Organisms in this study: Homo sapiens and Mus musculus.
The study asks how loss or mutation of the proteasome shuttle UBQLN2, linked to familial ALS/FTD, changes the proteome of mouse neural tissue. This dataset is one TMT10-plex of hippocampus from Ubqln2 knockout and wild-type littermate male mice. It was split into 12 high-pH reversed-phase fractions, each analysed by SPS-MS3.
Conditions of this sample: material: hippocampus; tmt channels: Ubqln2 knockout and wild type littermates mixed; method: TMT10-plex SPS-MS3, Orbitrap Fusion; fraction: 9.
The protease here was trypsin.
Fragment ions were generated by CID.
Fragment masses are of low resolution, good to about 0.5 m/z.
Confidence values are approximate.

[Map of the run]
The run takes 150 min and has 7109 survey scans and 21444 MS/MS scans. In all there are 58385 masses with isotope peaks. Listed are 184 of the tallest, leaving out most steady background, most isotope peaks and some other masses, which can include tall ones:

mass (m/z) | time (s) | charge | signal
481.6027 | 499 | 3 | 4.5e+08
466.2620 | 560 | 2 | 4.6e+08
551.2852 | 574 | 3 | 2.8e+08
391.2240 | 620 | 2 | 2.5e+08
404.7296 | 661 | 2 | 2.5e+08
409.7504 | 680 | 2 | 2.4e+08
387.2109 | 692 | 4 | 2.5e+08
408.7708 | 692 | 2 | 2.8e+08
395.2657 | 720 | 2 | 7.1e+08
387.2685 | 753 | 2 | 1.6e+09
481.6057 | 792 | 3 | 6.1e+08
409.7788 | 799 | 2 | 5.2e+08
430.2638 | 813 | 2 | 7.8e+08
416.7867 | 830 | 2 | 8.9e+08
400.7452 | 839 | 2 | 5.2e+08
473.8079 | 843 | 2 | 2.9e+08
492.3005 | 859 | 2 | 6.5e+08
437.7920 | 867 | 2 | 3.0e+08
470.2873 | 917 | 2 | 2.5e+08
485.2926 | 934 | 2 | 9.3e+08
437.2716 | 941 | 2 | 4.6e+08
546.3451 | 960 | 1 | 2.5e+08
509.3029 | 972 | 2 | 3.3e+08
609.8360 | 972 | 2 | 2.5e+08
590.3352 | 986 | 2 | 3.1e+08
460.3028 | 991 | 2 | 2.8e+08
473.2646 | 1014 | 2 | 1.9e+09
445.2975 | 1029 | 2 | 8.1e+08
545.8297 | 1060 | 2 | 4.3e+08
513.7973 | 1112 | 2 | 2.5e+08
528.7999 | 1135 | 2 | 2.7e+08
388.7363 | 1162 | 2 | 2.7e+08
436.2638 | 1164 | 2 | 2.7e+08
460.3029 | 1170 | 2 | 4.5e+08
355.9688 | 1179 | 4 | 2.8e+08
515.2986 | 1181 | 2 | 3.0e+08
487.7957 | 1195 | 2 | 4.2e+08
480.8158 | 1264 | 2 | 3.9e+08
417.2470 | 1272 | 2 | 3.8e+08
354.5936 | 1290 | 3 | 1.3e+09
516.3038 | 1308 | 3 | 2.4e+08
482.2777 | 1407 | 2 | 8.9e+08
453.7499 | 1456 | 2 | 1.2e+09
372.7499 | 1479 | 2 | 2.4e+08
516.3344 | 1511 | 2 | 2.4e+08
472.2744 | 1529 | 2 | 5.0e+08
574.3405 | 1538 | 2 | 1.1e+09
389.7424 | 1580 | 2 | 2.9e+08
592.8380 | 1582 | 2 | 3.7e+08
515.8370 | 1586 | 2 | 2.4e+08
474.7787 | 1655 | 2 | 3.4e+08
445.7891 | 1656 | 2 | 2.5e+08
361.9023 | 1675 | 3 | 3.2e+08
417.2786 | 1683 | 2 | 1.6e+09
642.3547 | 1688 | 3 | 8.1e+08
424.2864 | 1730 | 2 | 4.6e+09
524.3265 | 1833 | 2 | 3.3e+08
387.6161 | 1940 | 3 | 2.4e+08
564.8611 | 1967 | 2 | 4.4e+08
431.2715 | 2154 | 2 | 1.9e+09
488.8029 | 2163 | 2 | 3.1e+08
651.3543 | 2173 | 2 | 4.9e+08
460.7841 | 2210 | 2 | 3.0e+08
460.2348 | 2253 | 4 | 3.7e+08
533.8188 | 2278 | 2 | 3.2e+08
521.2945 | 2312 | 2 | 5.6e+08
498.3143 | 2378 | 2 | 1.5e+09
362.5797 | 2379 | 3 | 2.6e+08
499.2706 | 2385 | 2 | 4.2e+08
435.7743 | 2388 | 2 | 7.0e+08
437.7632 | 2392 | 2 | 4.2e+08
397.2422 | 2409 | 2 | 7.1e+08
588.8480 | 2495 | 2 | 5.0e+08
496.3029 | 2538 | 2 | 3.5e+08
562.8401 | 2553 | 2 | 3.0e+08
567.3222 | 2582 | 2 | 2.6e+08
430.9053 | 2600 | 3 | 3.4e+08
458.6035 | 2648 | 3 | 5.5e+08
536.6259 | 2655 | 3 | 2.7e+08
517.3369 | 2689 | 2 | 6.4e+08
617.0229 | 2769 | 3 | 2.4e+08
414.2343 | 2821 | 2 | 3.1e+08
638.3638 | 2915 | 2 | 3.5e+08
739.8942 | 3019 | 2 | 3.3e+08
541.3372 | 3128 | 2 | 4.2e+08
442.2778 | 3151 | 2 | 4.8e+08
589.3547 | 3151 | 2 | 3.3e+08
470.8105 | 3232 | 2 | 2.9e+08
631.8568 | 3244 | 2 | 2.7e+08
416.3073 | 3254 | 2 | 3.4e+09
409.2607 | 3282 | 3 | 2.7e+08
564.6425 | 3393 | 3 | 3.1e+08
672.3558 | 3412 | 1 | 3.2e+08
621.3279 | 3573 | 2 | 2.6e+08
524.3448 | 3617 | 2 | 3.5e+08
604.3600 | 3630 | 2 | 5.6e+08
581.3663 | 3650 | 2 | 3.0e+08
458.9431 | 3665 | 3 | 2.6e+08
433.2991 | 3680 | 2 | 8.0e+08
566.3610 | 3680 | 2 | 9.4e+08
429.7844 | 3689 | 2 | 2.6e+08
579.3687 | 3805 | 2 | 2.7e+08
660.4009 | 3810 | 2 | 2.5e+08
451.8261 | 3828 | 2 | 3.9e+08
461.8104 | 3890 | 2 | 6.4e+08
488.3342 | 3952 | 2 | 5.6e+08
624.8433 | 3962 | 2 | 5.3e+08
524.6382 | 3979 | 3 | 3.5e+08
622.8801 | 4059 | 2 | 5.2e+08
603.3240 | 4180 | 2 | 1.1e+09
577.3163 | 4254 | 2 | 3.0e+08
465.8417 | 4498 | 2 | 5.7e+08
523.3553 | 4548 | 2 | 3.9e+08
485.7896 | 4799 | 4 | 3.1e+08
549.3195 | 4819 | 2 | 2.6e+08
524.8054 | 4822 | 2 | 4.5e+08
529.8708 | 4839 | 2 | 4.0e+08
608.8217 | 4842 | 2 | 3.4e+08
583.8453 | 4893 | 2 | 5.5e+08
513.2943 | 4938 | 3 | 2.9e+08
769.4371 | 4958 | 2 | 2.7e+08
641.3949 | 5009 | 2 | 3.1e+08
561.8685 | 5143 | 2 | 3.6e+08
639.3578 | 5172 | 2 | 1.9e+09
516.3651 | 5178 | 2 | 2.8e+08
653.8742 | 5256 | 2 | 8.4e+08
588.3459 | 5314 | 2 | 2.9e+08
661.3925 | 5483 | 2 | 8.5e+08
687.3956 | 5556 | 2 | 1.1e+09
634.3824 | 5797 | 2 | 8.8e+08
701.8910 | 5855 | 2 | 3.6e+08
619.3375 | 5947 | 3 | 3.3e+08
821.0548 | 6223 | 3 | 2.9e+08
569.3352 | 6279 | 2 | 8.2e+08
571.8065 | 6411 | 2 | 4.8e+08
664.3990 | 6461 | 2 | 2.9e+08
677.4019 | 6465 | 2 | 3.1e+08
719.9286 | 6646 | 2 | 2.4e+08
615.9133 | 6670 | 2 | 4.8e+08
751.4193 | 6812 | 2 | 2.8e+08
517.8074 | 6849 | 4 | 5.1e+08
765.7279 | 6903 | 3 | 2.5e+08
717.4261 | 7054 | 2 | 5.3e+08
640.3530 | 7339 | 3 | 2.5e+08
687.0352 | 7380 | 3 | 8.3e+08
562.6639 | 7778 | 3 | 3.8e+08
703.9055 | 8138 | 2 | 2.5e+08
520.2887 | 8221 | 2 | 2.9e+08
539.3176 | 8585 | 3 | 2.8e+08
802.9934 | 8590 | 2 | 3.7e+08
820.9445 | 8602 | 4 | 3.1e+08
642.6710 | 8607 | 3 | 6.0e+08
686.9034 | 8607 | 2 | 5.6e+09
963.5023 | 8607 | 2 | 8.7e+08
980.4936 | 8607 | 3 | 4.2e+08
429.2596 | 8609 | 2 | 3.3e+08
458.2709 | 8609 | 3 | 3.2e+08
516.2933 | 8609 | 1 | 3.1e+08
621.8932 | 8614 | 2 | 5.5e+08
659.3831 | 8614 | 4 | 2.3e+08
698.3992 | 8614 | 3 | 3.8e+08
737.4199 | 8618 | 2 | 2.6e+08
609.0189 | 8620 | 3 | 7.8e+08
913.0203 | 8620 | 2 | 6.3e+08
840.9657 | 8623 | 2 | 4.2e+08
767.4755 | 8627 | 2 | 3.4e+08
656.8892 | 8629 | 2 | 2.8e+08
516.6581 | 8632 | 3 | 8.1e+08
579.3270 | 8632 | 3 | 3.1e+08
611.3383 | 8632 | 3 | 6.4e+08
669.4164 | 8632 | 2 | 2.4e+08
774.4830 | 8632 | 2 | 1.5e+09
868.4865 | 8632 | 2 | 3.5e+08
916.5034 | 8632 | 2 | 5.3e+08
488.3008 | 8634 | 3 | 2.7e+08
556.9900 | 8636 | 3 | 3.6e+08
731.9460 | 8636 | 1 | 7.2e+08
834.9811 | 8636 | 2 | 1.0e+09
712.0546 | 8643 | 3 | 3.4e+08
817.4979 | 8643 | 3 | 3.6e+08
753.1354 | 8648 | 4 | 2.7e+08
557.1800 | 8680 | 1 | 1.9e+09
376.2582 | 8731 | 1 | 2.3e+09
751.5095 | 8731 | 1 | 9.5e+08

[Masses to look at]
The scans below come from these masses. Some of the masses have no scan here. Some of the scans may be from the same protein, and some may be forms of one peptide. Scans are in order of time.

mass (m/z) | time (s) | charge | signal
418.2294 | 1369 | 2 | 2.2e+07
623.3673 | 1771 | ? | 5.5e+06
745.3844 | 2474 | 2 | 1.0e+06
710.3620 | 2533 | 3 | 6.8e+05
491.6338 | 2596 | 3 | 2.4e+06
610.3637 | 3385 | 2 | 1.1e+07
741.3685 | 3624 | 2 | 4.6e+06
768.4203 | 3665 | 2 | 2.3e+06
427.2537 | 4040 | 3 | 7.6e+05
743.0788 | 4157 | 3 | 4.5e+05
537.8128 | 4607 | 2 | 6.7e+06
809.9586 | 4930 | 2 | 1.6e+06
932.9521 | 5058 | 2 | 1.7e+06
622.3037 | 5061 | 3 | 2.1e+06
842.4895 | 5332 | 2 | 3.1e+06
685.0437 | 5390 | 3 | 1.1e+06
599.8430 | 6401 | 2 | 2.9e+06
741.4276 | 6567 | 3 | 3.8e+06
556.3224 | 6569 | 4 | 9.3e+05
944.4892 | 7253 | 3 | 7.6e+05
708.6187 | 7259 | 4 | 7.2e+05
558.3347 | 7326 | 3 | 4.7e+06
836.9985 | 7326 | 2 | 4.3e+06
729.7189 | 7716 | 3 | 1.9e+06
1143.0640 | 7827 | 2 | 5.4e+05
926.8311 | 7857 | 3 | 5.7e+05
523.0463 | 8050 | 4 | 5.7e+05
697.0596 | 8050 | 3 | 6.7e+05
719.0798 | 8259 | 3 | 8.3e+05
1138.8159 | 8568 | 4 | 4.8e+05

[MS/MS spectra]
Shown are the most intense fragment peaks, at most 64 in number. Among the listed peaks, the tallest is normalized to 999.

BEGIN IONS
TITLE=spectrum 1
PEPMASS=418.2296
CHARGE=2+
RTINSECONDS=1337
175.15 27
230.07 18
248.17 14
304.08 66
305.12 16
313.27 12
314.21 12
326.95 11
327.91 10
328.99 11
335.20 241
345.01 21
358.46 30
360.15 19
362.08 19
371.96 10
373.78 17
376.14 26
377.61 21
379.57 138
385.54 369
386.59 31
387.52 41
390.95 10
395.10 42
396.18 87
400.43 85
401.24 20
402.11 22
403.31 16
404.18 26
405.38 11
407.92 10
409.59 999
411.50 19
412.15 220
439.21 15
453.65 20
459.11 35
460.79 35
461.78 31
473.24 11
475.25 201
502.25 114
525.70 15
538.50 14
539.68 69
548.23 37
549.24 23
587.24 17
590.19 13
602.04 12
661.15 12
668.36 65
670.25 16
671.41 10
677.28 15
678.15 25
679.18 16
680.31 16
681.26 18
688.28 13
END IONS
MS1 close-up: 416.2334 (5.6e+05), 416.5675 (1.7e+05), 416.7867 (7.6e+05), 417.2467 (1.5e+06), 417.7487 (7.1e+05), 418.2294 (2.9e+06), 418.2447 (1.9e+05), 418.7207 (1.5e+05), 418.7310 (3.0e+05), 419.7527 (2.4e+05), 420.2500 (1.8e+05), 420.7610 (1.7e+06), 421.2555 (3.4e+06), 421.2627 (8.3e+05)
Sequence: no peptide assigned

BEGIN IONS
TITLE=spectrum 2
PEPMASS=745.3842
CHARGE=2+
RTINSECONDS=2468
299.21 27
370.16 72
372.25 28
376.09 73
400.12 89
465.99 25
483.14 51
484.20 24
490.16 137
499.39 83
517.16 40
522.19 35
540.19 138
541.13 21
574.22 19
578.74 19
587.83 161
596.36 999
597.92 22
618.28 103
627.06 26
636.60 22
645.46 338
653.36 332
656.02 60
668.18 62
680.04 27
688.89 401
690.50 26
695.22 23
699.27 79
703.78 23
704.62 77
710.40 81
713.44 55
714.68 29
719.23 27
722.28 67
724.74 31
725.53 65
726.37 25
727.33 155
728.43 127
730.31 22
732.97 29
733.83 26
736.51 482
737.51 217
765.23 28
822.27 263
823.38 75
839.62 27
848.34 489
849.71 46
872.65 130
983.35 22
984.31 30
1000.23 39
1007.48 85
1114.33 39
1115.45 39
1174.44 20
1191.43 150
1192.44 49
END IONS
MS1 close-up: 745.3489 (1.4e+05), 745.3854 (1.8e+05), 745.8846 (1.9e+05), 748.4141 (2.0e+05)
Sequence: (+42.01)-AANPSGQGFQNK(+229.16)
How sure: 99%
Source protein: SOSS complex subunit C (Inip, Q3TXT3)
Assignments: [(299.21, "b3+"), (376.09, "y1+"), (465.99, "b5-NH3+"), (483.14, "b5+"), (490.16, "y2+"), (522.19, "b6-H2O+"), (540.19, "b6+"), (541.13, "b6+ isotope"), (596.36, "y9++"), (618.28, "y3+"), (653.36, "y10++"), (668.18, "b7+"), (688.89, "y11++"), (736.51, "p-H2O++"), (765.23, "y4+"), (822.27, "y5+"), (823.38, "y5+ isotope"), (983.35, "b10-NH3+"), (1000.23, "b10+"), (1007.48, "y7+"), (1114.33, "b11+"), (1174.44, "y9-NH3+"), (1191.43, "y9+"), (1192.44, "y9+ isotope")]

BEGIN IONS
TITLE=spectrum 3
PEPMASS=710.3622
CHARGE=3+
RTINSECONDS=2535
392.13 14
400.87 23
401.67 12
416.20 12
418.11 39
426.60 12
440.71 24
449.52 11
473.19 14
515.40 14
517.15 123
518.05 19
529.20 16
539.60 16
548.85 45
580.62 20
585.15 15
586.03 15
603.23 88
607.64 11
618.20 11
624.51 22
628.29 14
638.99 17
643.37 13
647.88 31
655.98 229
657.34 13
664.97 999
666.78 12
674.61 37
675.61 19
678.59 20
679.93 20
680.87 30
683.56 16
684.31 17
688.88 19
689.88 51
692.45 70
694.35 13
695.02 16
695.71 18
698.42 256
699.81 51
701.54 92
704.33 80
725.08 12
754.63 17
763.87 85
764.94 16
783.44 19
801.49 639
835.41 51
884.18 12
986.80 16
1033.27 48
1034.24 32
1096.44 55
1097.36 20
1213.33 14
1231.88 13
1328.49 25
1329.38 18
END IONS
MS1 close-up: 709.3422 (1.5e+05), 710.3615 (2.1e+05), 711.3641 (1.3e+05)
Sequence: (+229.16)-GGASTPTPPTPTPSSNSTSR
How sure: 90%
Source protein: Nucleolar protein 4-like (Nol4l, Q6DIB4)
Assignments: [(418.11, "y8++"), (517.15, "y10++"), (548.85, "b10++"), (603.23, "b5+"), (647.88, "b12++"), (655.98, "y13-H2O++"), (664.97, "y13++"), (704.33, "p-H2O+++"), (763.87, "y15++"), (801.49, "b7+"), (835.41, "y8+"), (1033.27, "y10+"), (1034.24, "y10+ isotope"), (1096.44, "b10+"), (1097.36, "b10+ isotope"), (1328.49, "y13+"), (1329.38, "y13+ isotope")]

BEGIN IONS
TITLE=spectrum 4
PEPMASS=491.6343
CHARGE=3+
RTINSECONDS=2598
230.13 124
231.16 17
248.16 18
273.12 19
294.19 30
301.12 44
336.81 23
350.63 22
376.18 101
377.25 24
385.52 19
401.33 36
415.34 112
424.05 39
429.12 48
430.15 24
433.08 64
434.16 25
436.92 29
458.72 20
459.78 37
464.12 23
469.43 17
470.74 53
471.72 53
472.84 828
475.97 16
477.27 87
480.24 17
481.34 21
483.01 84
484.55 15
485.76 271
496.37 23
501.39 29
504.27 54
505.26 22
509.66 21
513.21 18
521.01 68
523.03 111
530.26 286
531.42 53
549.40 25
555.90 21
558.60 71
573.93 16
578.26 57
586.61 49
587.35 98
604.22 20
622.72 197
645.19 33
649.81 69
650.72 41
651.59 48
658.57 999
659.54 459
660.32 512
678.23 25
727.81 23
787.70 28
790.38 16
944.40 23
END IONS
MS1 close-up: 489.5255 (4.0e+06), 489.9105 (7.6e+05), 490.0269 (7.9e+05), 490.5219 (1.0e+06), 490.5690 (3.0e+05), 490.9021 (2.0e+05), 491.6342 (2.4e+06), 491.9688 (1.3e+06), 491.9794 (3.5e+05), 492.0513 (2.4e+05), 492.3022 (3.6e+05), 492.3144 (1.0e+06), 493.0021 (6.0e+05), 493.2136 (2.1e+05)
Sequence: unassigned

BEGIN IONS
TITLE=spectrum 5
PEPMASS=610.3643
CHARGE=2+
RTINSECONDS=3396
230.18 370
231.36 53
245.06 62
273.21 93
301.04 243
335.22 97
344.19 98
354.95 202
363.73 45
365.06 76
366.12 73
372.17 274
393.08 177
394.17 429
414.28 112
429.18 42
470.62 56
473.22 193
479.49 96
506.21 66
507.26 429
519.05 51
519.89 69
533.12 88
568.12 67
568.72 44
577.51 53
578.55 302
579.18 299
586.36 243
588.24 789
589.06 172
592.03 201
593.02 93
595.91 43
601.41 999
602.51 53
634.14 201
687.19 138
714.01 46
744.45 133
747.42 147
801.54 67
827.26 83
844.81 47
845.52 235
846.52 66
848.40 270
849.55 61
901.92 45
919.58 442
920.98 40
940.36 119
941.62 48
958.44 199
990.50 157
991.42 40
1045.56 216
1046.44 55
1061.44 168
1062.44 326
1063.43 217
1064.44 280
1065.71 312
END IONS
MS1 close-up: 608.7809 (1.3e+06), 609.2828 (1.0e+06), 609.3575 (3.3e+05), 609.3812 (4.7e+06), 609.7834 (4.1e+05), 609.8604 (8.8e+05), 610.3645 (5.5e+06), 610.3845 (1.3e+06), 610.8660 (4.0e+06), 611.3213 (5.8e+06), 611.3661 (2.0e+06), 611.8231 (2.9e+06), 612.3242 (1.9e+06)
Sequence: (+229.16)-AATITGTLSR
How sure: 99%
Source protein: Adhesion G protein-coupled receptor B3 (Adgrb3, Q80ZF8)
Assignments: [(245.06, "y2-NH3+"), (273.21, "a1+"), (301.04, "b1+"), (344.19, "a2+"), (372.17, "b2+"), (473.22, "b3+"), (533.12, "y5+"), (568.12, "b4-H2O+"), (586.36, "b4+"), (601.41, "p-H2O++"), (634.14, "y6+"), (687.19, "b5+"), (744.45, "b6+"), (747.42, "y7+"), (845.52, "b7+"), (846.52, "b7+ isotope"), (848.40, "y8+"), (849.55, "y8+ isotope"), (919.58, "y9+"), (940.36, "b8-H2O+"), (958.44, "b8+"), (1045.56, "b9+"), (1046.44, "b9+ isotope")]

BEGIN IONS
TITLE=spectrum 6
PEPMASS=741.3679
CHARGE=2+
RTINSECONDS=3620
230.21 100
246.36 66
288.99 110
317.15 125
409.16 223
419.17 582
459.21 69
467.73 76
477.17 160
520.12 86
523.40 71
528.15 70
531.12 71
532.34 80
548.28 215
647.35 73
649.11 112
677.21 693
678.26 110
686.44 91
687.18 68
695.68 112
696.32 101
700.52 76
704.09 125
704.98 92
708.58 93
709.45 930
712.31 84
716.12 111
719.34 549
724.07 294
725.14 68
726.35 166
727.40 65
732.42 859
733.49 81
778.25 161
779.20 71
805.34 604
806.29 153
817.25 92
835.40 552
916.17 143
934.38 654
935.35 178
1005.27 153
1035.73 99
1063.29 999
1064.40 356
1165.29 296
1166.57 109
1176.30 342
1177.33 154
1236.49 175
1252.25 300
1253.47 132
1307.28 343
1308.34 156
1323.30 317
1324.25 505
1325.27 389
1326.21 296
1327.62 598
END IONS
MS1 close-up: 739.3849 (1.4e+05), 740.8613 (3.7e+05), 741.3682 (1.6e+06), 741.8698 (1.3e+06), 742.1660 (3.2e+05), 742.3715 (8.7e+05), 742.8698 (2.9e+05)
Sequence: (+229.16)-SC(+57.02)AETGVELMR
How sure: 99%
Source protein: Ubiquitin-like domain-containing CTD phosphatase 1 (Ublcp1, Q8BGR9)
Assignments: [(288.99, "a1+ or y2-NH3+"), (317.15, "b1+"), (419.17, "y3+"), (459.21, "b2-H2O+"), (467.73, "y8++"), (477.17, "b2+"), (520.12, "a3+"), (548.28, "y4+ or b3+"), (647.35, "y5+"), (649.11, "a4+"), (677.21, "b4+"), (678.26, "b4+ isotope"), (687.18, "y6-NH3+"), (704.09, "y6+"), (732.42, "p-H2O++"), (778.25, "b5+"), (779.20, "b5+ isotope"), (805.34, "y7+"), (806.29, "y7+ isotope"), (817.25, "b6-H2O+"), (835.40, "b6+"), (934.38, "y8+"), (935.35, "y8+ isotope"), (1005.27, "y9+"), (1063.29, "b8+"), (1064.40, "b8+ isotope"), (1165.29, "y10+"), (1176.30, "b9+"), (1177.33, "b9+ isotope")]

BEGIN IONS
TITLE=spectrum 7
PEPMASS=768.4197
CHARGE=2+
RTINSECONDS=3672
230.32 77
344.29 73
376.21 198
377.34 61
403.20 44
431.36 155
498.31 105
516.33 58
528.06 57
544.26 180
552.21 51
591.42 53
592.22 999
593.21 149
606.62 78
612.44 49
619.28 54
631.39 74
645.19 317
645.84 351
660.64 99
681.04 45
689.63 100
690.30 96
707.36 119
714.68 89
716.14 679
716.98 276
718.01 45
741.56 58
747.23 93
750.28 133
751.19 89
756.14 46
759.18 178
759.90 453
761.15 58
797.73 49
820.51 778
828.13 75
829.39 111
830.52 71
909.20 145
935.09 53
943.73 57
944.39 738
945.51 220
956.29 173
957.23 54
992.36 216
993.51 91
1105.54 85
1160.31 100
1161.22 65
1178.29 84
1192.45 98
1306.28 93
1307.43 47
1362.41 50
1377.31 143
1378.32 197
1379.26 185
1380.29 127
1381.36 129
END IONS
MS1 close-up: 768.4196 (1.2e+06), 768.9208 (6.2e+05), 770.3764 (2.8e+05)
Sequence: (+229.16)-NSIGDIDSEK(+229.16)
How sure: 99%
Source protein: Triacylglycerol hydrolase DDHD2 (Ddhd2, Q80Y98)
Assignments: [(344.29, "b1+"), (376.21, "y1+"), (377.34, "y1+ isotope"), (403.20, "a2+"), (431.36, "b2+"), (516.33, "a3+"), (544.26, "b3+"), (592.22, "y3+"), (593.21, "y3+ isotope"), (690.30, "y4-NH3+"), (707.36, "y4+"), (716.14, "b5+"), (716.98, "b5+ isotope"), (759.18, "p-H2O++"), (820.51, "y5+"), (829.39, "b6+"), (830.52, "b6+ isotope"), (944.39, "b7+"), (945.51, "b7+ isotope"), (992.36, "y7+"), (993.51, "y7+ isotope"), (1105.54, "y8+"), (1160.31, "b9+"), (1161.22, "b9+ isotope"), (1192.45, "y9+")]

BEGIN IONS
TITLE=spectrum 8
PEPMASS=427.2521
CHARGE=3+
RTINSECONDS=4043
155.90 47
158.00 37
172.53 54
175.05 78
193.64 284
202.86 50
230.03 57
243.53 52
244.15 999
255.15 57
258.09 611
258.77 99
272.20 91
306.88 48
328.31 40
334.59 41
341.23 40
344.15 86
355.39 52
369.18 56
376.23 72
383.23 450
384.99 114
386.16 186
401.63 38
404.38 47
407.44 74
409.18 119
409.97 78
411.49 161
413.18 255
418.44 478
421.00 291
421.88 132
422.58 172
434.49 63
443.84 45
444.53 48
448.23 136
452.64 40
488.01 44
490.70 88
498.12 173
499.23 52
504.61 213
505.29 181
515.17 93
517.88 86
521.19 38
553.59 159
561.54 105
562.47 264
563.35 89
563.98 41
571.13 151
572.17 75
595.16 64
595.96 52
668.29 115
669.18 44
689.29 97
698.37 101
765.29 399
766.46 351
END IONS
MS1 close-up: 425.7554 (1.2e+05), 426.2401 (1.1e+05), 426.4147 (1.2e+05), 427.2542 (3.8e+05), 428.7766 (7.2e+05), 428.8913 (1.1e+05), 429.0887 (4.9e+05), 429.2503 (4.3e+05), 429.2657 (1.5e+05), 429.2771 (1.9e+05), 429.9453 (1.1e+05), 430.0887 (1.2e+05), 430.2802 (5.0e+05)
Sequence: (+229.16)-REPPWLPR
How sure: 90%
Source protein: Voltage-dependent R-type calcium channel subunit alpha-1E (Cacna1e, Q61290)
Assignments: [(158.00, "y1-NH3+"), (175.05, "y1+"), (193.64, "b1++"), (258.09, "b2++"), (334.59, "y5++"), (383.23, "y6++"), (384.99, "y3+"), (386.16, "b1+"), (448.23, "b5++"), (498.12, "b2-NH3+"), (499.23, "b2-NH3+ isotope"), (504.61, "b6++"), (515.17, "b2+"), (571.13, "y4+"), (572.17, "y4+ isotope"), (595.16, "b3-NH3+"), (668.29, "y5+"), (669.18, "y5+ isotope"), (765.29, "y6+")]

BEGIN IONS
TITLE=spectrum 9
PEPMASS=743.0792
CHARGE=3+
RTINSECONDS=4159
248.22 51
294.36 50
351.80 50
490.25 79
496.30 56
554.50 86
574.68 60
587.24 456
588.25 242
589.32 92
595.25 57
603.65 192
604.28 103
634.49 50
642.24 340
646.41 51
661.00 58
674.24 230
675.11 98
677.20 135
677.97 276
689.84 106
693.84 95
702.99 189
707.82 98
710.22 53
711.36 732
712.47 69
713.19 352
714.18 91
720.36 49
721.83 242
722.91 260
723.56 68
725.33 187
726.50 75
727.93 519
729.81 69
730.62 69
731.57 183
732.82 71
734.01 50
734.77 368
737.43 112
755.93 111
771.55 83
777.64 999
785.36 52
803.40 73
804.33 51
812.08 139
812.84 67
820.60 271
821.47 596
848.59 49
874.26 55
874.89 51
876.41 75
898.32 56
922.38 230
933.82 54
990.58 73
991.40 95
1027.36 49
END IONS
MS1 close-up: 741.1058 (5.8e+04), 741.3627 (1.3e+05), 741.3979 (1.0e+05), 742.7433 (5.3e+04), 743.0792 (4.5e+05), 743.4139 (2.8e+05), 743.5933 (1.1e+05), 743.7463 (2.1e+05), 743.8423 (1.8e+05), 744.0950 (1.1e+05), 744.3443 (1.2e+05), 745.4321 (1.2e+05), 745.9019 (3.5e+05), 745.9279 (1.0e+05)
Sequence: (+229.16)-K(+229.16)DSGSSSVFAESPGGK(+229.16)
How sure: 99%
Source protein: SRC kinase signaling inhibitor 1 (Srcin1, Q9QWI6)
Assignments: [(351.80, "b2++"), (490.25, "y3+"), (554.50, "b7++"), (587.24, "y4+ or b1+"), (603.65, "b8++"), (674.24, "y5+"), (675.11, "y5+ isotope"), (677.20, "b9++"), (713.19, "b10++"), (777.64, "b11++"), (785.36, "y6-H2O+"), (803.40, "y6+"), (820.60, "y15++ or b12++"), (874.26, "y7+")]

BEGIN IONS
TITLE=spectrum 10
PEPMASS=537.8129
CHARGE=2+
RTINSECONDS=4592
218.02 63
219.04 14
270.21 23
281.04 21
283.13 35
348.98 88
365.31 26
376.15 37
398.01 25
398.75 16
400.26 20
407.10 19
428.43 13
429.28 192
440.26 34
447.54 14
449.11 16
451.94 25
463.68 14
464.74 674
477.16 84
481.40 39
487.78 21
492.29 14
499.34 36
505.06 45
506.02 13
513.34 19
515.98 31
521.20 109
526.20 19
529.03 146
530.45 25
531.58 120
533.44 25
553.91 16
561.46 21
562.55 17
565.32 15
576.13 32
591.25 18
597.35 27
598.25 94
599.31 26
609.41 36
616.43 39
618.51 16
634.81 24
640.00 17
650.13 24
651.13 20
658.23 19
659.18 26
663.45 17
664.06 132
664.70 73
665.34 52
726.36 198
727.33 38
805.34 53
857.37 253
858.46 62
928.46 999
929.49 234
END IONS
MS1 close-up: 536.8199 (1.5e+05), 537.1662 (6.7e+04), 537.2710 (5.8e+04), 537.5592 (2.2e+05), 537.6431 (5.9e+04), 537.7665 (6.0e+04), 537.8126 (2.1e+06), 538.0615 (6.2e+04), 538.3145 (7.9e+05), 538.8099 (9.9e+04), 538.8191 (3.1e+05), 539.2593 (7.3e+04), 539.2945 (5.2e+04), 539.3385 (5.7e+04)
Sequence: (+229.16)-AVVVQMAQ
How sure: 99%
Source protein: Membrane protein MLC1 (Mlc1, Q8VHK5)
Assignments: [(218.02, "y2+"), (348.98, "y3+"), (400.26, "b2+"), (477.16, "y4+"), (499.34, "b3+"), (529.03, "p-H2O++"), (576.13, "y5+"), (598.25, "b4+"), (599.31, "b4+ isotope"), (726.36, "b5+"), (727.33, "b5+ isotope"), (857.37, "b6+"), (858.46, "b6+ isotope"), (928.46, "b7+"), (929.49, "b7+ isotope")]

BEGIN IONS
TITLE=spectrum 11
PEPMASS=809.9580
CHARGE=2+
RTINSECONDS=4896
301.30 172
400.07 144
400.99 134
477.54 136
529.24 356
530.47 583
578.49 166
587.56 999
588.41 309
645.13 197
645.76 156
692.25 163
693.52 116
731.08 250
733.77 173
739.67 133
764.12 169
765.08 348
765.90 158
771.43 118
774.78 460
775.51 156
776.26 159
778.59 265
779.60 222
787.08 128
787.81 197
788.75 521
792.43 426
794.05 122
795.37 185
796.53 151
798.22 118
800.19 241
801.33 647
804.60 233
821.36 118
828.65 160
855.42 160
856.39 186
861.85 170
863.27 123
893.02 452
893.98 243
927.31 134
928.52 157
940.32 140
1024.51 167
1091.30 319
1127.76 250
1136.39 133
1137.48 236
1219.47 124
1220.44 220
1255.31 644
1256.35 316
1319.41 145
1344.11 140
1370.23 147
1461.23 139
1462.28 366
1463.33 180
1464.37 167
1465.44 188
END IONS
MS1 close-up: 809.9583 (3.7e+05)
Sequence: (+229.16)-AVEYYSVTTK(+229.16)
How sure: 65%
Source protein: Constitutive coactivator of PPAR-gamma-like protein 2 (Fam120c, Q8C3F2), if the peptide is right
Assignments: [(301.30, "b1+"), (400.07, "b2+"), (477.54, "y2+"), (529.24, "b3+"), (578.49, "y3+"), (692.25, "b4+"), (801.33, "p-H2O++"), (855.42, "b5+"), (927.31, "y6+"), (1219.47, "y8+")]

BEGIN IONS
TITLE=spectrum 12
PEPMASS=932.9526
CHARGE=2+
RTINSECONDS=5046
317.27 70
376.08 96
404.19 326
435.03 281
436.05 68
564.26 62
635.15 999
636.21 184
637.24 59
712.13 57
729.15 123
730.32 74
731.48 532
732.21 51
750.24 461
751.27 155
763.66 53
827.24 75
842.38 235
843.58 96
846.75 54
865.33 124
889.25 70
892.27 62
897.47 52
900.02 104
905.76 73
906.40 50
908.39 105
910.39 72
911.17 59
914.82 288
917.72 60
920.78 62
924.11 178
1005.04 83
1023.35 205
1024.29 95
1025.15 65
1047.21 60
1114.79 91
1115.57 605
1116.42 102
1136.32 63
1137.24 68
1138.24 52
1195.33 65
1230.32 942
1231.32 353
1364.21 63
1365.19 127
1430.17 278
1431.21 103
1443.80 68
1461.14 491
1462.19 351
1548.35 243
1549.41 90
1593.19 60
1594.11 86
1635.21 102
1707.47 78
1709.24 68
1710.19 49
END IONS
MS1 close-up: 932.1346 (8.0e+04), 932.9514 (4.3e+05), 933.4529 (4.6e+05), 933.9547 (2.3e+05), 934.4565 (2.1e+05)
Sequence: (+229.16)-SSPPMLSADDAEYPR
How sure: 99%
Source protein: SRC kinase signaling inhibitor 1 (Srcin1, Q9QWI6)
Assignments: [(317.27, "b1+"), (376.08, "a2+"), (404.19, "b2+"), (435.03, "y3+"), (436.05, "y3+ isotope"), (564.26, "y4+"), (635.15, "y5+"), (636.21, "y5+ isotope"), (729.15, "b5+"), (730.32, "b5+ isotope"), (731.48, "y13++"), (732.21, "y6-H2O+"), (750.24, "y6+"), (751.27, "y6+ isotope"), (842.38, "b6+"), (865.33, "y7+"), (924.11, "p-H2O++"), (1023.35, "y9+"), (1024.29, "y9+ isotope"), (1115.57, "b9+"), (1116.42, "b9+ isotope"), (1136.32, "y10+"), (1230.32, "b10+"), (1231.32, "b10+ isotope"), (1548.35, "y14+"), (1549.41, "y14+ isotope")]

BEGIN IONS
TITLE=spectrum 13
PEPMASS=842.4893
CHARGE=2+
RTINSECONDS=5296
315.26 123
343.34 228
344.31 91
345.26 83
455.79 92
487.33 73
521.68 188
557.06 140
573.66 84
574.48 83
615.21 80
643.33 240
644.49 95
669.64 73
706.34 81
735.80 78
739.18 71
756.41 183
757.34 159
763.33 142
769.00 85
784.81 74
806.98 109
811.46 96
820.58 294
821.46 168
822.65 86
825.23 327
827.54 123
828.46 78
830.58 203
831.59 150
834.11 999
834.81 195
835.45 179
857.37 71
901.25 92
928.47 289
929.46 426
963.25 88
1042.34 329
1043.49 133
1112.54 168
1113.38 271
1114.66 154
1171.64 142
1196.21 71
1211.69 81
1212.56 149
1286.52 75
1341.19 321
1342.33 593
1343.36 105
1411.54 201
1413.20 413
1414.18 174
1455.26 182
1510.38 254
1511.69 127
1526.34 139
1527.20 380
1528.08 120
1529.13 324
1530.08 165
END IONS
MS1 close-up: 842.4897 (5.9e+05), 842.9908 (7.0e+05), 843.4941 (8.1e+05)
Sequence: (+229.16)-LGNQNTALAVQAVR
How sure: 99%
Source protein: Arf-GAP with GTPase, ANK repeat and PH domain-containing protein 3 (Agap3, Q8VHH5)
Assignments: [(315.26, "a1+"), (343.34, "b1+"), (521.68, "y10++"), (643.33, "y6+"), (644.49, "y6+ isotope"), (756.41, "b5+ or y7+"), (827.54, "y8+"), (828.46, "y8+ isotope"), (857.37, "b6+"), (928.47, "y9+ or b7+"), (1112.54, "b9+"), (1211.69, "b10+")]

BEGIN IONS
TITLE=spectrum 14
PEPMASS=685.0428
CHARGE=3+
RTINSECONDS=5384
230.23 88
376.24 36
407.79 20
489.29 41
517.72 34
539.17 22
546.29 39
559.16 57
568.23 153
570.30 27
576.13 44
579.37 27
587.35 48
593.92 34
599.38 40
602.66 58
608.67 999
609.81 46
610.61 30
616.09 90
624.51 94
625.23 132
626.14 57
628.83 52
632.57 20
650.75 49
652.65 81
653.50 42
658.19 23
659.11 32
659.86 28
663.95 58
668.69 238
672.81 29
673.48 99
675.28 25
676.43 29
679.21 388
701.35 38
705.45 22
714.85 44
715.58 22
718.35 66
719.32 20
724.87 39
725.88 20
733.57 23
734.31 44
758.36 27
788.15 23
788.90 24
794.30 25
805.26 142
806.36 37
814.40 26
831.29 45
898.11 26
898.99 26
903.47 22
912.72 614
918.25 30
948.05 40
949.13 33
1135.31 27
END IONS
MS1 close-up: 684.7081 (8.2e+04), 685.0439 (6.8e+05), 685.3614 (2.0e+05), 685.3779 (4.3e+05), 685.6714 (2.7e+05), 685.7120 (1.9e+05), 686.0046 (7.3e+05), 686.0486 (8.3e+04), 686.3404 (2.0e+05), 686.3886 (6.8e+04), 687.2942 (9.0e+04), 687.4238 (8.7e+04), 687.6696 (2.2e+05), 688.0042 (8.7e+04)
Sequence: (+229.16)-RGEEIYGTISMK(+229.16)PN
How sure: 99%
Source protein: Protein arginine N-methyltransferase 8 (Prmt8, Q6PAK3)
Assignments: [(230.23, "y2+"), (517.72, "b7++"), (568.23, "b8++"), (587.35, "y3+"), (608.67, "b12+++"), (616.09, "b9-H2O++"), (625.23, "b9++"), (668.69, "b10++"), (673.48, "a4+"), (679.21, "p-H2O+++"), (718.35, "y4+"), (719.32, "y4+ isotope"), (805.26, "y5+"), (806.36, "y5+ isotope"), (814.40, "b5+"), (912.72, "b12++")]

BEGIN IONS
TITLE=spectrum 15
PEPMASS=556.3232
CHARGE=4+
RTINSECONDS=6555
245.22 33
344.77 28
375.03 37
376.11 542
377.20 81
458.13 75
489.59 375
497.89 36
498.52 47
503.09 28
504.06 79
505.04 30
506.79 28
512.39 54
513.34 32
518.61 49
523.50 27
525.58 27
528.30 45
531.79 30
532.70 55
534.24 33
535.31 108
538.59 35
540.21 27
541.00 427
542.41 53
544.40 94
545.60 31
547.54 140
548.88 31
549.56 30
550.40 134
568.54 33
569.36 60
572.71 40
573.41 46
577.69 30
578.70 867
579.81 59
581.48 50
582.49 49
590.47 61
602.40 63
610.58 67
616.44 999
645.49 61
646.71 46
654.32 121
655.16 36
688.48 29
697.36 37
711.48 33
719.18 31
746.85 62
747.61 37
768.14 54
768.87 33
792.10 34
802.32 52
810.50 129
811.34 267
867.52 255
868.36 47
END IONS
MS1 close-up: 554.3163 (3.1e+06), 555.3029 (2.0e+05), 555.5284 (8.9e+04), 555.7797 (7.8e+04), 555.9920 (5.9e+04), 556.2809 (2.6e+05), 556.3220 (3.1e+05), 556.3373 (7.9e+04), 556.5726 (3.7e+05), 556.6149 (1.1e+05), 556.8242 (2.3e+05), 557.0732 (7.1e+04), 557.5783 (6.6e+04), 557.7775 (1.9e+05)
Sequence: (+229.16)-ASDGGANIQLHAQQLLK(+229.16)
How sure: 99%
Source protein: Serine/threonine-protein kinase SIK3 (Sik3, Q6P4S6)
Assignments: [(376.11, "y1+"), (377.20, "y1+ isotope"), (489.59, "y2+"), (503.09, "b3+"), (578.70, "b10++"), (602.40, "y3+"), (654.32, "y9++"), (802.32, "b7+"), (811.34, "b14++"), (867.52, "b15++")]

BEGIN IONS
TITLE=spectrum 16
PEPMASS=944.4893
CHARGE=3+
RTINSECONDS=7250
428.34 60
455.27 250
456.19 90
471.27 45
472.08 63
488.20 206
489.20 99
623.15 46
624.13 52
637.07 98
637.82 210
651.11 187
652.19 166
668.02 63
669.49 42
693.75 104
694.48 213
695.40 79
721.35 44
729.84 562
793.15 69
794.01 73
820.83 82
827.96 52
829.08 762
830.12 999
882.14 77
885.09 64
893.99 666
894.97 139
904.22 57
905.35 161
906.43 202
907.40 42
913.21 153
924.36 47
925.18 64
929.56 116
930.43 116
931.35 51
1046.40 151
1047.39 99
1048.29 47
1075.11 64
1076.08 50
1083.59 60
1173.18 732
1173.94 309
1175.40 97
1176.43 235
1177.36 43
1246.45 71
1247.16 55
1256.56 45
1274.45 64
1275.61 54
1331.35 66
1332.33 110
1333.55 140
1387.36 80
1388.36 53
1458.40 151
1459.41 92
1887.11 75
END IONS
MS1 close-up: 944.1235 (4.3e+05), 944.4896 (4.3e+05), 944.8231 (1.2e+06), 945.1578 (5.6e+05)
Sequence: (+229.16)-GPAPAGGPAPAEALAQAEVPAQYPSER
How sure: 90%
Source protein: Nischarin (Nisch, Q80TM9)
Assignments: [(455.27, "b3+"), (456.19, "b3+ isotope"), (488.20, "y4+"), (623.15, "b5+"), (637.82, "b13++"), (651.11, "y5+"), (693.75, "b14++"), (729.84, "b15++"), (829.08, "b17++"), (905.35, "b9+"), (906.43, "y17-H2O++"), (1046.40, "y9+"), (1047.39, "y9+ isotope"), (1175.40, "y10+"), (1246.45, "y11+")]

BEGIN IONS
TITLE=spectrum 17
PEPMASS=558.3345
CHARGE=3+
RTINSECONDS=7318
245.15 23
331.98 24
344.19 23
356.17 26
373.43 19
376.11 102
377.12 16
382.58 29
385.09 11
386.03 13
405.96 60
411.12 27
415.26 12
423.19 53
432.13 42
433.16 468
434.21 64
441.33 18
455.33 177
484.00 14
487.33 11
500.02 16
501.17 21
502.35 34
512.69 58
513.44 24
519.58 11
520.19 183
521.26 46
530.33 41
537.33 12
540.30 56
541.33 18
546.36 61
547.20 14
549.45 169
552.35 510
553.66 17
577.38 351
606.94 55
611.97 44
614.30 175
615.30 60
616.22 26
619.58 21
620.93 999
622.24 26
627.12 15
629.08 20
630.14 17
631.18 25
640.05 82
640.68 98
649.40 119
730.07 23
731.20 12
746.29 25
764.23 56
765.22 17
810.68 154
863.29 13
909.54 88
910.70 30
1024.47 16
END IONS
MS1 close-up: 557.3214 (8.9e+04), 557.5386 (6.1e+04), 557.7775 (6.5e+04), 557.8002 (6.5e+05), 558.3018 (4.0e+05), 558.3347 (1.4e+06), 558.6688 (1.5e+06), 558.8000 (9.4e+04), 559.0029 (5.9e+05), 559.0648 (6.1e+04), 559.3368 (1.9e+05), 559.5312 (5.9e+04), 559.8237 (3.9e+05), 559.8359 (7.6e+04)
Sequence: (+229.16)-ISALPVVDESGK(+229.16)
How sure: 99%
Source protein: 5'-AMP-activated protein kinase subunit gamma-2 (Prkag2, Q91WG5)
Assignments: [(376.11, "y1+"), (377.12, "y1+ isotope"), (382.58, "y5++"), (432.13, "y6++"), (433.16, "y2+"), (434.21, "y2+ isotope"), (455.33, "b7++"), (501.17, "b3+"), (512.69, "b8++"), (520.19, "y3+"), (521.26, "y3+ isotope"), (530.33, "y8++"), (552.35, "p-H2O+++"), (577.38, "b9++"), (614.30, "b4+"), (615.30, "b4+ isotope"), (620.93, "b10++"), (622.24, "y10++"), (631.18, "y4-H2O+"), (640.68, "b11-H2O++ or b11-NH3++"), (649.40, "y4+ or b11++"), (746.29, "y5-H2O+"), (764.23, "y5+"), (765.22, "y5+ isotope"), (810.68, "b6+"), (909.54, "b7+"), (910.70, "b7+ isotope")]

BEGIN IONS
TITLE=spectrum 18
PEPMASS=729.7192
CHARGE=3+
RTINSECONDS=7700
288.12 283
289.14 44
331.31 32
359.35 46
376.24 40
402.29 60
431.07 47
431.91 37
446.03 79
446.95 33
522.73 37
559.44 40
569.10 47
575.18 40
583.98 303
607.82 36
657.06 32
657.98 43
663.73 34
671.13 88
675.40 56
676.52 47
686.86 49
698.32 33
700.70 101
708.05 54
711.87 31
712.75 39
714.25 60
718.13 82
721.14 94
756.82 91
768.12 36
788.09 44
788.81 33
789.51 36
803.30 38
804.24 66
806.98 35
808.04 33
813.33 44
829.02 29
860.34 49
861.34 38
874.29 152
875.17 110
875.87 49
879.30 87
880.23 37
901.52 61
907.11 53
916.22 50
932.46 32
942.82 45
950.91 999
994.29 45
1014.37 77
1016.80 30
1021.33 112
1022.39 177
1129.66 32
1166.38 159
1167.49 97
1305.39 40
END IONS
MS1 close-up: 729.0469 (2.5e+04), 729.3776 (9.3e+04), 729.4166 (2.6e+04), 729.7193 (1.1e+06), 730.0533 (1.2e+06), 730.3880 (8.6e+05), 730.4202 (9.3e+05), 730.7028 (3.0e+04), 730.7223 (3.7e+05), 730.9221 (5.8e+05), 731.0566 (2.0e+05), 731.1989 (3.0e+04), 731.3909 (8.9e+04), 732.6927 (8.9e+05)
Sequence: (+229.16)-EPLYAAFPGSHLTNGDLR
How sure: 99%
Source protein: SRC kinase signaling inhibitor 1 (Srcin1, Q9QWI6)
Assignments: [(288.12, "y2+"), (569.10, "b3+"), (583.98, "y11++"), (700.70, "b11++"), (714.25, "b4-H2O+"), (756.82, "b12++"), (803.30, "b5+"), (874.29, "b6+"), (950.91, "b16++"), (1021.33, "b7+"), (1166.38, "y11+"), (1167.49, "y11+ isotope")]

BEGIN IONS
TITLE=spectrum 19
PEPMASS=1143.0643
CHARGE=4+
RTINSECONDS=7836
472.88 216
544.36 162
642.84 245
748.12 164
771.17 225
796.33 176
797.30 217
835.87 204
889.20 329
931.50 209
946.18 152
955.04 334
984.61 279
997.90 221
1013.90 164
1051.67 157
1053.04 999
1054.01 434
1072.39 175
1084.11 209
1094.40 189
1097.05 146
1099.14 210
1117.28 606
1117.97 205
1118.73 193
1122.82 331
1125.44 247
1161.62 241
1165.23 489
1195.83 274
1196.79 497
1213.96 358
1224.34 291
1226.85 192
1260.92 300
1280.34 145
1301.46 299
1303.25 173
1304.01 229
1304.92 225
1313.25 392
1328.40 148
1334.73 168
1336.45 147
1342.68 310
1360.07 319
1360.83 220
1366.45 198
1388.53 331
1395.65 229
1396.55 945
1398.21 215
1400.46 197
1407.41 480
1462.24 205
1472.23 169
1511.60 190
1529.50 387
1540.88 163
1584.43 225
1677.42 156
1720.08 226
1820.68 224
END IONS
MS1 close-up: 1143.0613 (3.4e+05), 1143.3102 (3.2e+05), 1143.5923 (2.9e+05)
Sequence: (+229.16)-IELPNSTSTEVEM(+15.99)TPSSEASEPVQN(+0.98)GNLSHNIEAADAPK(+229.16)
How sure: 35%
Not ruled out: (+229.16)-IELPNSTSTEVEM(+15.99)TPSSEASEPVQNGN(+0.98)LSHNIEAADAPK(+229.16) 10%; (+229.16)-IELPNSTSTEVEM(+15.99)TPSSEASEPVQ(+0.98)NGNLSHNIEAADAPK(+229.16) 10%; (+229.16)-IELPNSTSTEVEM(+15.99)TPSSEASEPVQNGNLSHN(+0.98)IEAADAPK(+229.16) 5%
The doubt is over which residue is modified.
Source protein: Isoform 2 of Sodium/potassium/calcium exchanger 2 (Slc24a2, Q8BUN9-2) (or a close relative), if the peptide is right
Assignments, taking the likeliest candidate: [(544.36, "y3+"), (796.33, "b5+"), (931.50, "y25+++"), (955.04, "y16++"), (1053.04, "y18++"), (1117.28, "y19++"), (1125.44, "b19++"), (1196.79, "y21++"), (1260.92, "y22++"), (1301.46, "b10+"), (1396.55, "y25++"), (1400.46, "b11+"), (1472.23, "b26-H2O++"), (1511.60, "b12-H2O+ or y27-H2O++"), (1529.50, "b12+"), (1820.68, "b32++")]

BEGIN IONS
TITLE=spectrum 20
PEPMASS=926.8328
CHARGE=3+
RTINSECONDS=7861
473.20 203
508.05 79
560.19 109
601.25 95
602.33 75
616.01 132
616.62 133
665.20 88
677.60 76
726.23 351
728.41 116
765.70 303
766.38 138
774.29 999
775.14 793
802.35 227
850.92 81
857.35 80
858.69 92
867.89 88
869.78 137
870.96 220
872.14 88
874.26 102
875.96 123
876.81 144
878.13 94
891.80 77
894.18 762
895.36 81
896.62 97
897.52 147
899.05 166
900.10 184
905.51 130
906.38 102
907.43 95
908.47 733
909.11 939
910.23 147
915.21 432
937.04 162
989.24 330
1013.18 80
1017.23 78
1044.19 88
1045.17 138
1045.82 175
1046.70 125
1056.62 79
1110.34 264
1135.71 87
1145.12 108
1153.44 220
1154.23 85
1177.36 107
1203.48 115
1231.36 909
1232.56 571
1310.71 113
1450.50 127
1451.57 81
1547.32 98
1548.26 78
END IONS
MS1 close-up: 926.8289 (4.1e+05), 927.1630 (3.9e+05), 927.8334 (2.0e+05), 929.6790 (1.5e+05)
Sequence: (+229.16)-RQVDEGMWPPPNNLLNQSPK(+229.16)
How sure: 99%
Source protein: SRC kinase signaling inhibitor 1 (Srcin1, Q9QWI6)
Assignments: [(473.20, "y2+"), (560.19, "y3+"), (677.60, "y10++"), (726.23, "y11++"), (728.41, "b4+"), (774.29, "y12++"), (802.35, "y5+"), (857.35, "b5+"), (875.96, "b13++"), (915.21, "y6+"), (989.24, "b15++"), (1045.17, "b7+"), (1045.82, "b16++"), (1110.34, "b17++"), (1153.44, "b18++"), (1203.48, "a8+"), (1231.36, "b8+"), (1450.50, "y11+"), (1451.57, "y11+ isotope")]

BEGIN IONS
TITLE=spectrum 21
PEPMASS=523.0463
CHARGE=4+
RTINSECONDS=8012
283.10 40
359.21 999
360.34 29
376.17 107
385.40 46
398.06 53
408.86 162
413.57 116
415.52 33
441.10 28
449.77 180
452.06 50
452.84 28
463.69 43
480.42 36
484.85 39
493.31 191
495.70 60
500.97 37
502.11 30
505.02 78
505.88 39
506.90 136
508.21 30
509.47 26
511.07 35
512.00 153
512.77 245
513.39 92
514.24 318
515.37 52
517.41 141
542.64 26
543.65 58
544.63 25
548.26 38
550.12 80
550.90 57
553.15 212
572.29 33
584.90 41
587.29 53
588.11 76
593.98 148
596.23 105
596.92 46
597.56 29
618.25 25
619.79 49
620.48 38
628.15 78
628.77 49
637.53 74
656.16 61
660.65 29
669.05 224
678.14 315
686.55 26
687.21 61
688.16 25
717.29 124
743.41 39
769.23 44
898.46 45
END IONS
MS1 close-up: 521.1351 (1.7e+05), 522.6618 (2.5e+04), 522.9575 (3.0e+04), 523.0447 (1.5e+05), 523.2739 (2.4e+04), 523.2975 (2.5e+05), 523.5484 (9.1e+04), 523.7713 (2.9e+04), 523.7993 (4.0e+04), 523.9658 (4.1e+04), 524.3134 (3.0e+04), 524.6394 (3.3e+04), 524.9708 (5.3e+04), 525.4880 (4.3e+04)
Sequence: (+229.16)-IIAELESGGSSVPPM(+15.99)K(+229.16)
How sure: 99%
Source protein: SRC kinase signaling inhibitor 1 (Srcin1, Q9QWI6)
Assignments: [(359.21, "y4++ or y1-NH3+"), (376.17, "y1+"), (408.86, "y5++"), (449.77, "b6++"), (493.31, "b7++"), (512.77, "b8-H2O++"), (550.12, "b9++"), (553.15, "y9++"), (593.98, "b10++"), (596.23, "y10++"), (678.14, "b12-H2O++"), (717.29, "y4+ or y12++"), (898.46, "b6+")]

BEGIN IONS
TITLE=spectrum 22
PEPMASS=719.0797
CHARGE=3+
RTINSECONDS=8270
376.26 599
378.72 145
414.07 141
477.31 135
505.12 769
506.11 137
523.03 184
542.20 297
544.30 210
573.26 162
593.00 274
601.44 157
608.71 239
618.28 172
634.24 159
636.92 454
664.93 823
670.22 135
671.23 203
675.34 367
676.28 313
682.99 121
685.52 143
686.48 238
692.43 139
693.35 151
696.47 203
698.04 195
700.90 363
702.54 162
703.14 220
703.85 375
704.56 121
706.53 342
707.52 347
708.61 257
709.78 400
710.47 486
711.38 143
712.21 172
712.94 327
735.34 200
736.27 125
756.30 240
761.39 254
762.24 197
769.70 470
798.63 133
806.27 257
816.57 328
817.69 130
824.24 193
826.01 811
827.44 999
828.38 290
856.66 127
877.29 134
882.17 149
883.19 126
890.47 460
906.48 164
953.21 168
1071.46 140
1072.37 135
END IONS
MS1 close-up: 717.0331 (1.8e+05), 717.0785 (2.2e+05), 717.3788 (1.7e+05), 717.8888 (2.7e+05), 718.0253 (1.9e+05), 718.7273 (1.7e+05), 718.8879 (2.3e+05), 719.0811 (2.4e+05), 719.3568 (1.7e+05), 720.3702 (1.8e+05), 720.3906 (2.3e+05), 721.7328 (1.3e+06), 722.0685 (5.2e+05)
Sequence: (+229.16)-TAVLAAAPGPAEAGMLEK(+229.16)
How sure: 99%
Source protein: 5'-AMP-activated protein kinase subunit gamma-2 (Prkag2, Q91WG5)
Assignments: [(376.26, "y1+"), (505.12, "y2+"), (506.11, "y2+ isotope"), (618.28, "y3+"), (664.93, "y11++"), (675.34, "b13++"), (703.85, "b14++"), (712.94, "p-H2O+++"), (756.30, "b6+"), (769.70, "b15++"), (806.27, "y5+"), (826.01, "b16++"), (827.44, "b7+"), (828.38, "b7+ isotope"), (877.29, "y6+ or y16++"), (890.47, "b17++")]

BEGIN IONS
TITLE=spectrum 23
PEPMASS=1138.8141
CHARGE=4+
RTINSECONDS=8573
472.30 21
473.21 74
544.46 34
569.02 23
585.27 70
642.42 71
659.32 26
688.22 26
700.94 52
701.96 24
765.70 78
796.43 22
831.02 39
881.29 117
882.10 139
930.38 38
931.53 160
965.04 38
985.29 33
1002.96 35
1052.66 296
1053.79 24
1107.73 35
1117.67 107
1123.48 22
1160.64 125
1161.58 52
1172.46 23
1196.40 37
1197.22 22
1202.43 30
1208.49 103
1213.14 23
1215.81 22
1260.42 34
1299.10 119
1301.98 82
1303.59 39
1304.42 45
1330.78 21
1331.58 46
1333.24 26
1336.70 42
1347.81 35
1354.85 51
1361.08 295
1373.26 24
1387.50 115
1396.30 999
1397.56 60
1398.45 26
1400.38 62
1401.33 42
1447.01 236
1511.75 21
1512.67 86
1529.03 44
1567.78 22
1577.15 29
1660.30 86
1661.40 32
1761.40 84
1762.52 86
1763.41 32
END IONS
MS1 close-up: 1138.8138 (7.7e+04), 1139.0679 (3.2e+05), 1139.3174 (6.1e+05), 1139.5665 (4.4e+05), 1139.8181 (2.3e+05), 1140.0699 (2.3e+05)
Sequence: (+229.16)-IELPNSTSTEVEMTPSSEASEPVQNGNLSHNIEAADAPK(+229.16)
How sure: 99%
Source protein: Isoform 2 of Sodium/potassium/calcium exchanger 2 (Slc24a2, Q8BUN9-2) (or a close relative)
Assignments: [(472.30, "b2+"), (473.21, "y2+"), (544.46, "y3+"), (585.27, "b3+"), (659.32, "y4+"), (796.43, "b5+"), (881.29, "b14++ or y15-H2O++"), (930.38, "y7+"), (931.53, "y25+++"), (1052.66, "y18++"), (1160.64, "y20++ or b20++"), (1172.46, "b9+"), (1347.81, "y24++"), (1361.08, "y37+++"), (1396.30, "y25++"), (1447.01, "y26++"), (1511.75, "b12-H2O+"), (1512.67, "b12-NH3+ or y27++")]

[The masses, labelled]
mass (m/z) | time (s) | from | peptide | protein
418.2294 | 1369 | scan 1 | no label | -
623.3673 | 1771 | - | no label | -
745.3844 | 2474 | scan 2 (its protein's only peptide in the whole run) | (+42.01)-AANPSGQGFQNK(+229.16) | Inip (rests on one peptide)
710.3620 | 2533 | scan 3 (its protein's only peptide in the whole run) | (+229.16)-GGASTPTPPTPTPSSNSTSR | Nol4l (rests on one peptide)
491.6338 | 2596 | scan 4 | no label | -
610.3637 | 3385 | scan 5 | (+229.16)-AATITGTLSR | Adgrb3
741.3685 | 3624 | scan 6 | (+229.16)-SC(+57.02)AETGVELMR | Ublcp1
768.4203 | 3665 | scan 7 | (+229.16)-NSIGDIDSEK(+229.16) | Ddhd2
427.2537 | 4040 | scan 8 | (+229.16)-REPPWLPR | Cacna1e
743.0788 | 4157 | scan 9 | (+229.16)-K(+229.16)DSGSSSVFAESPGGK(+229.16) | Srcin1
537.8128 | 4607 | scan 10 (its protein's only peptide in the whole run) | (+229.16)-AVVVQMAQ | Mlc1 (rests on one peptide)
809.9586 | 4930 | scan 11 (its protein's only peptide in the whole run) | (+229.16)-AVEYYSVTTK(+229.16) (uncertain) | Fam120c, if the peptide is right (rests on one peptide)
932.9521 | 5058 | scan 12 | (+229.16)-SSPPMLSADDAEYPR | Srcin1
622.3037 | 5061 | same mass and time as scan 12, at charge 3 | (+229.16)-SSPPMLSADDAEYPR | Srcin1
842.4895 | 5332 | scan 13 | (+229.16)-LGNQNTALAVQAVR | Agap3
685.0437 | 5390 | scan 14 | (+229.16)-RGEEIYGTISMK(+229.16)PN | Prmt8
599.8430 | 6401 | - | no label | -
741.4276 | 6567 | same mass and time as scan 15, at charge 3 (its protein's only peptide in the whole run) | (+229.16)-ASDGGANIQLHAQQLLK(+229.16) | Sik3 (rests on one peptide)
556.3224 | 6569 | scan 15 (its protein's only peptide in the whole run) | (+229.16)-ASDGGANIQLHAQQLLK(+229.16) | Sik3 (rests on one peptide)
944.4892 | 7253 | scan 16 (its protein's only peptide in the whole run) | (+229.16)-GPAPAGGPAPAEALAQAEVPAQYPSER | Nisch (rests on one peptide)
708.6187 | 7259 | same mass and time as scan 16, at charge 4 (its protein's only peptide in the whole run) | (+229.16)-GPAPAGGPAPAEALAQAEVPAQYPSER | Nisch (rests on one peptide)
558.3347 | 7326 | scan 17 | (+229.16)-ISALPVVDESGK(+229.16) | Prkag2
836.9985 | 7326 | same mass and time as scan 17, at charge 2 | (+229.16)-ISALPVVDESGK(+229.16) | Prkag2
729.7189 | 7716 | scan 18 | (+229.16)-EPLYAAFPGSHLTNGDLR | Srcin1
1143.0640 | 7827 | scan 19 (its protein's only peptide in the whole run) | (+229.16)-IELPNSTSTEVEM(+15.99)TPSSEASEPVQN(+0.98)GNLSHNIEAADAPK(+229.16) (only a guess) | Slc24a2 (or a close relative), if the peptide is right (rests on one peptide)
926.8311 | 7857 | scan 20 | (+229.16)-RQVDEGMWPPPNNLLNQSPK(+229.16) | Srcin1
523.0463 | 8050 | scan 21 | (+229.16)-IIAELESGGSSVPPM(+15.99)K(+229.16) | Srcin1
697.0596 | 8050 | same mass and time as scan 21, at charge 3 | (+229.16)-IIAELESGGSSVPPM(+15.99)K(+229.16) | Srcin1
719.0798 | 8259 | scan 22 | (+229.16)-TAVLAAAPGPAEAGMLEK(+229.16) | Prkag2
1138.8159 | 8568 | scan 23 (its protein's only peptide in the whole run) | (+229.16)-IELPNSTSTEVEMTPSSEASEPVQNGNLSHNIEAADAPK(+229.16) | Slc24a2 (or a close relative) (rests on one peptide)

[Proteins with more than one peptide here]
- Scans 9, 12, 18, 20 and 21: 5 peptides of SRC kinase signaling inhibitor 1 (Srcin1, Q9QWI6). These scans cover residues 46-60, 329-346, 577-592, 894-913 and 1152-1167 of its 1250 residues.
- Scans 17 and 22: 2 peptides of 5'-AMP-activated protein kinase subunit gamma-2 (Prkag2, Q91WG5). These scans cover residues 227-244 and 454-465 of its 566 residues.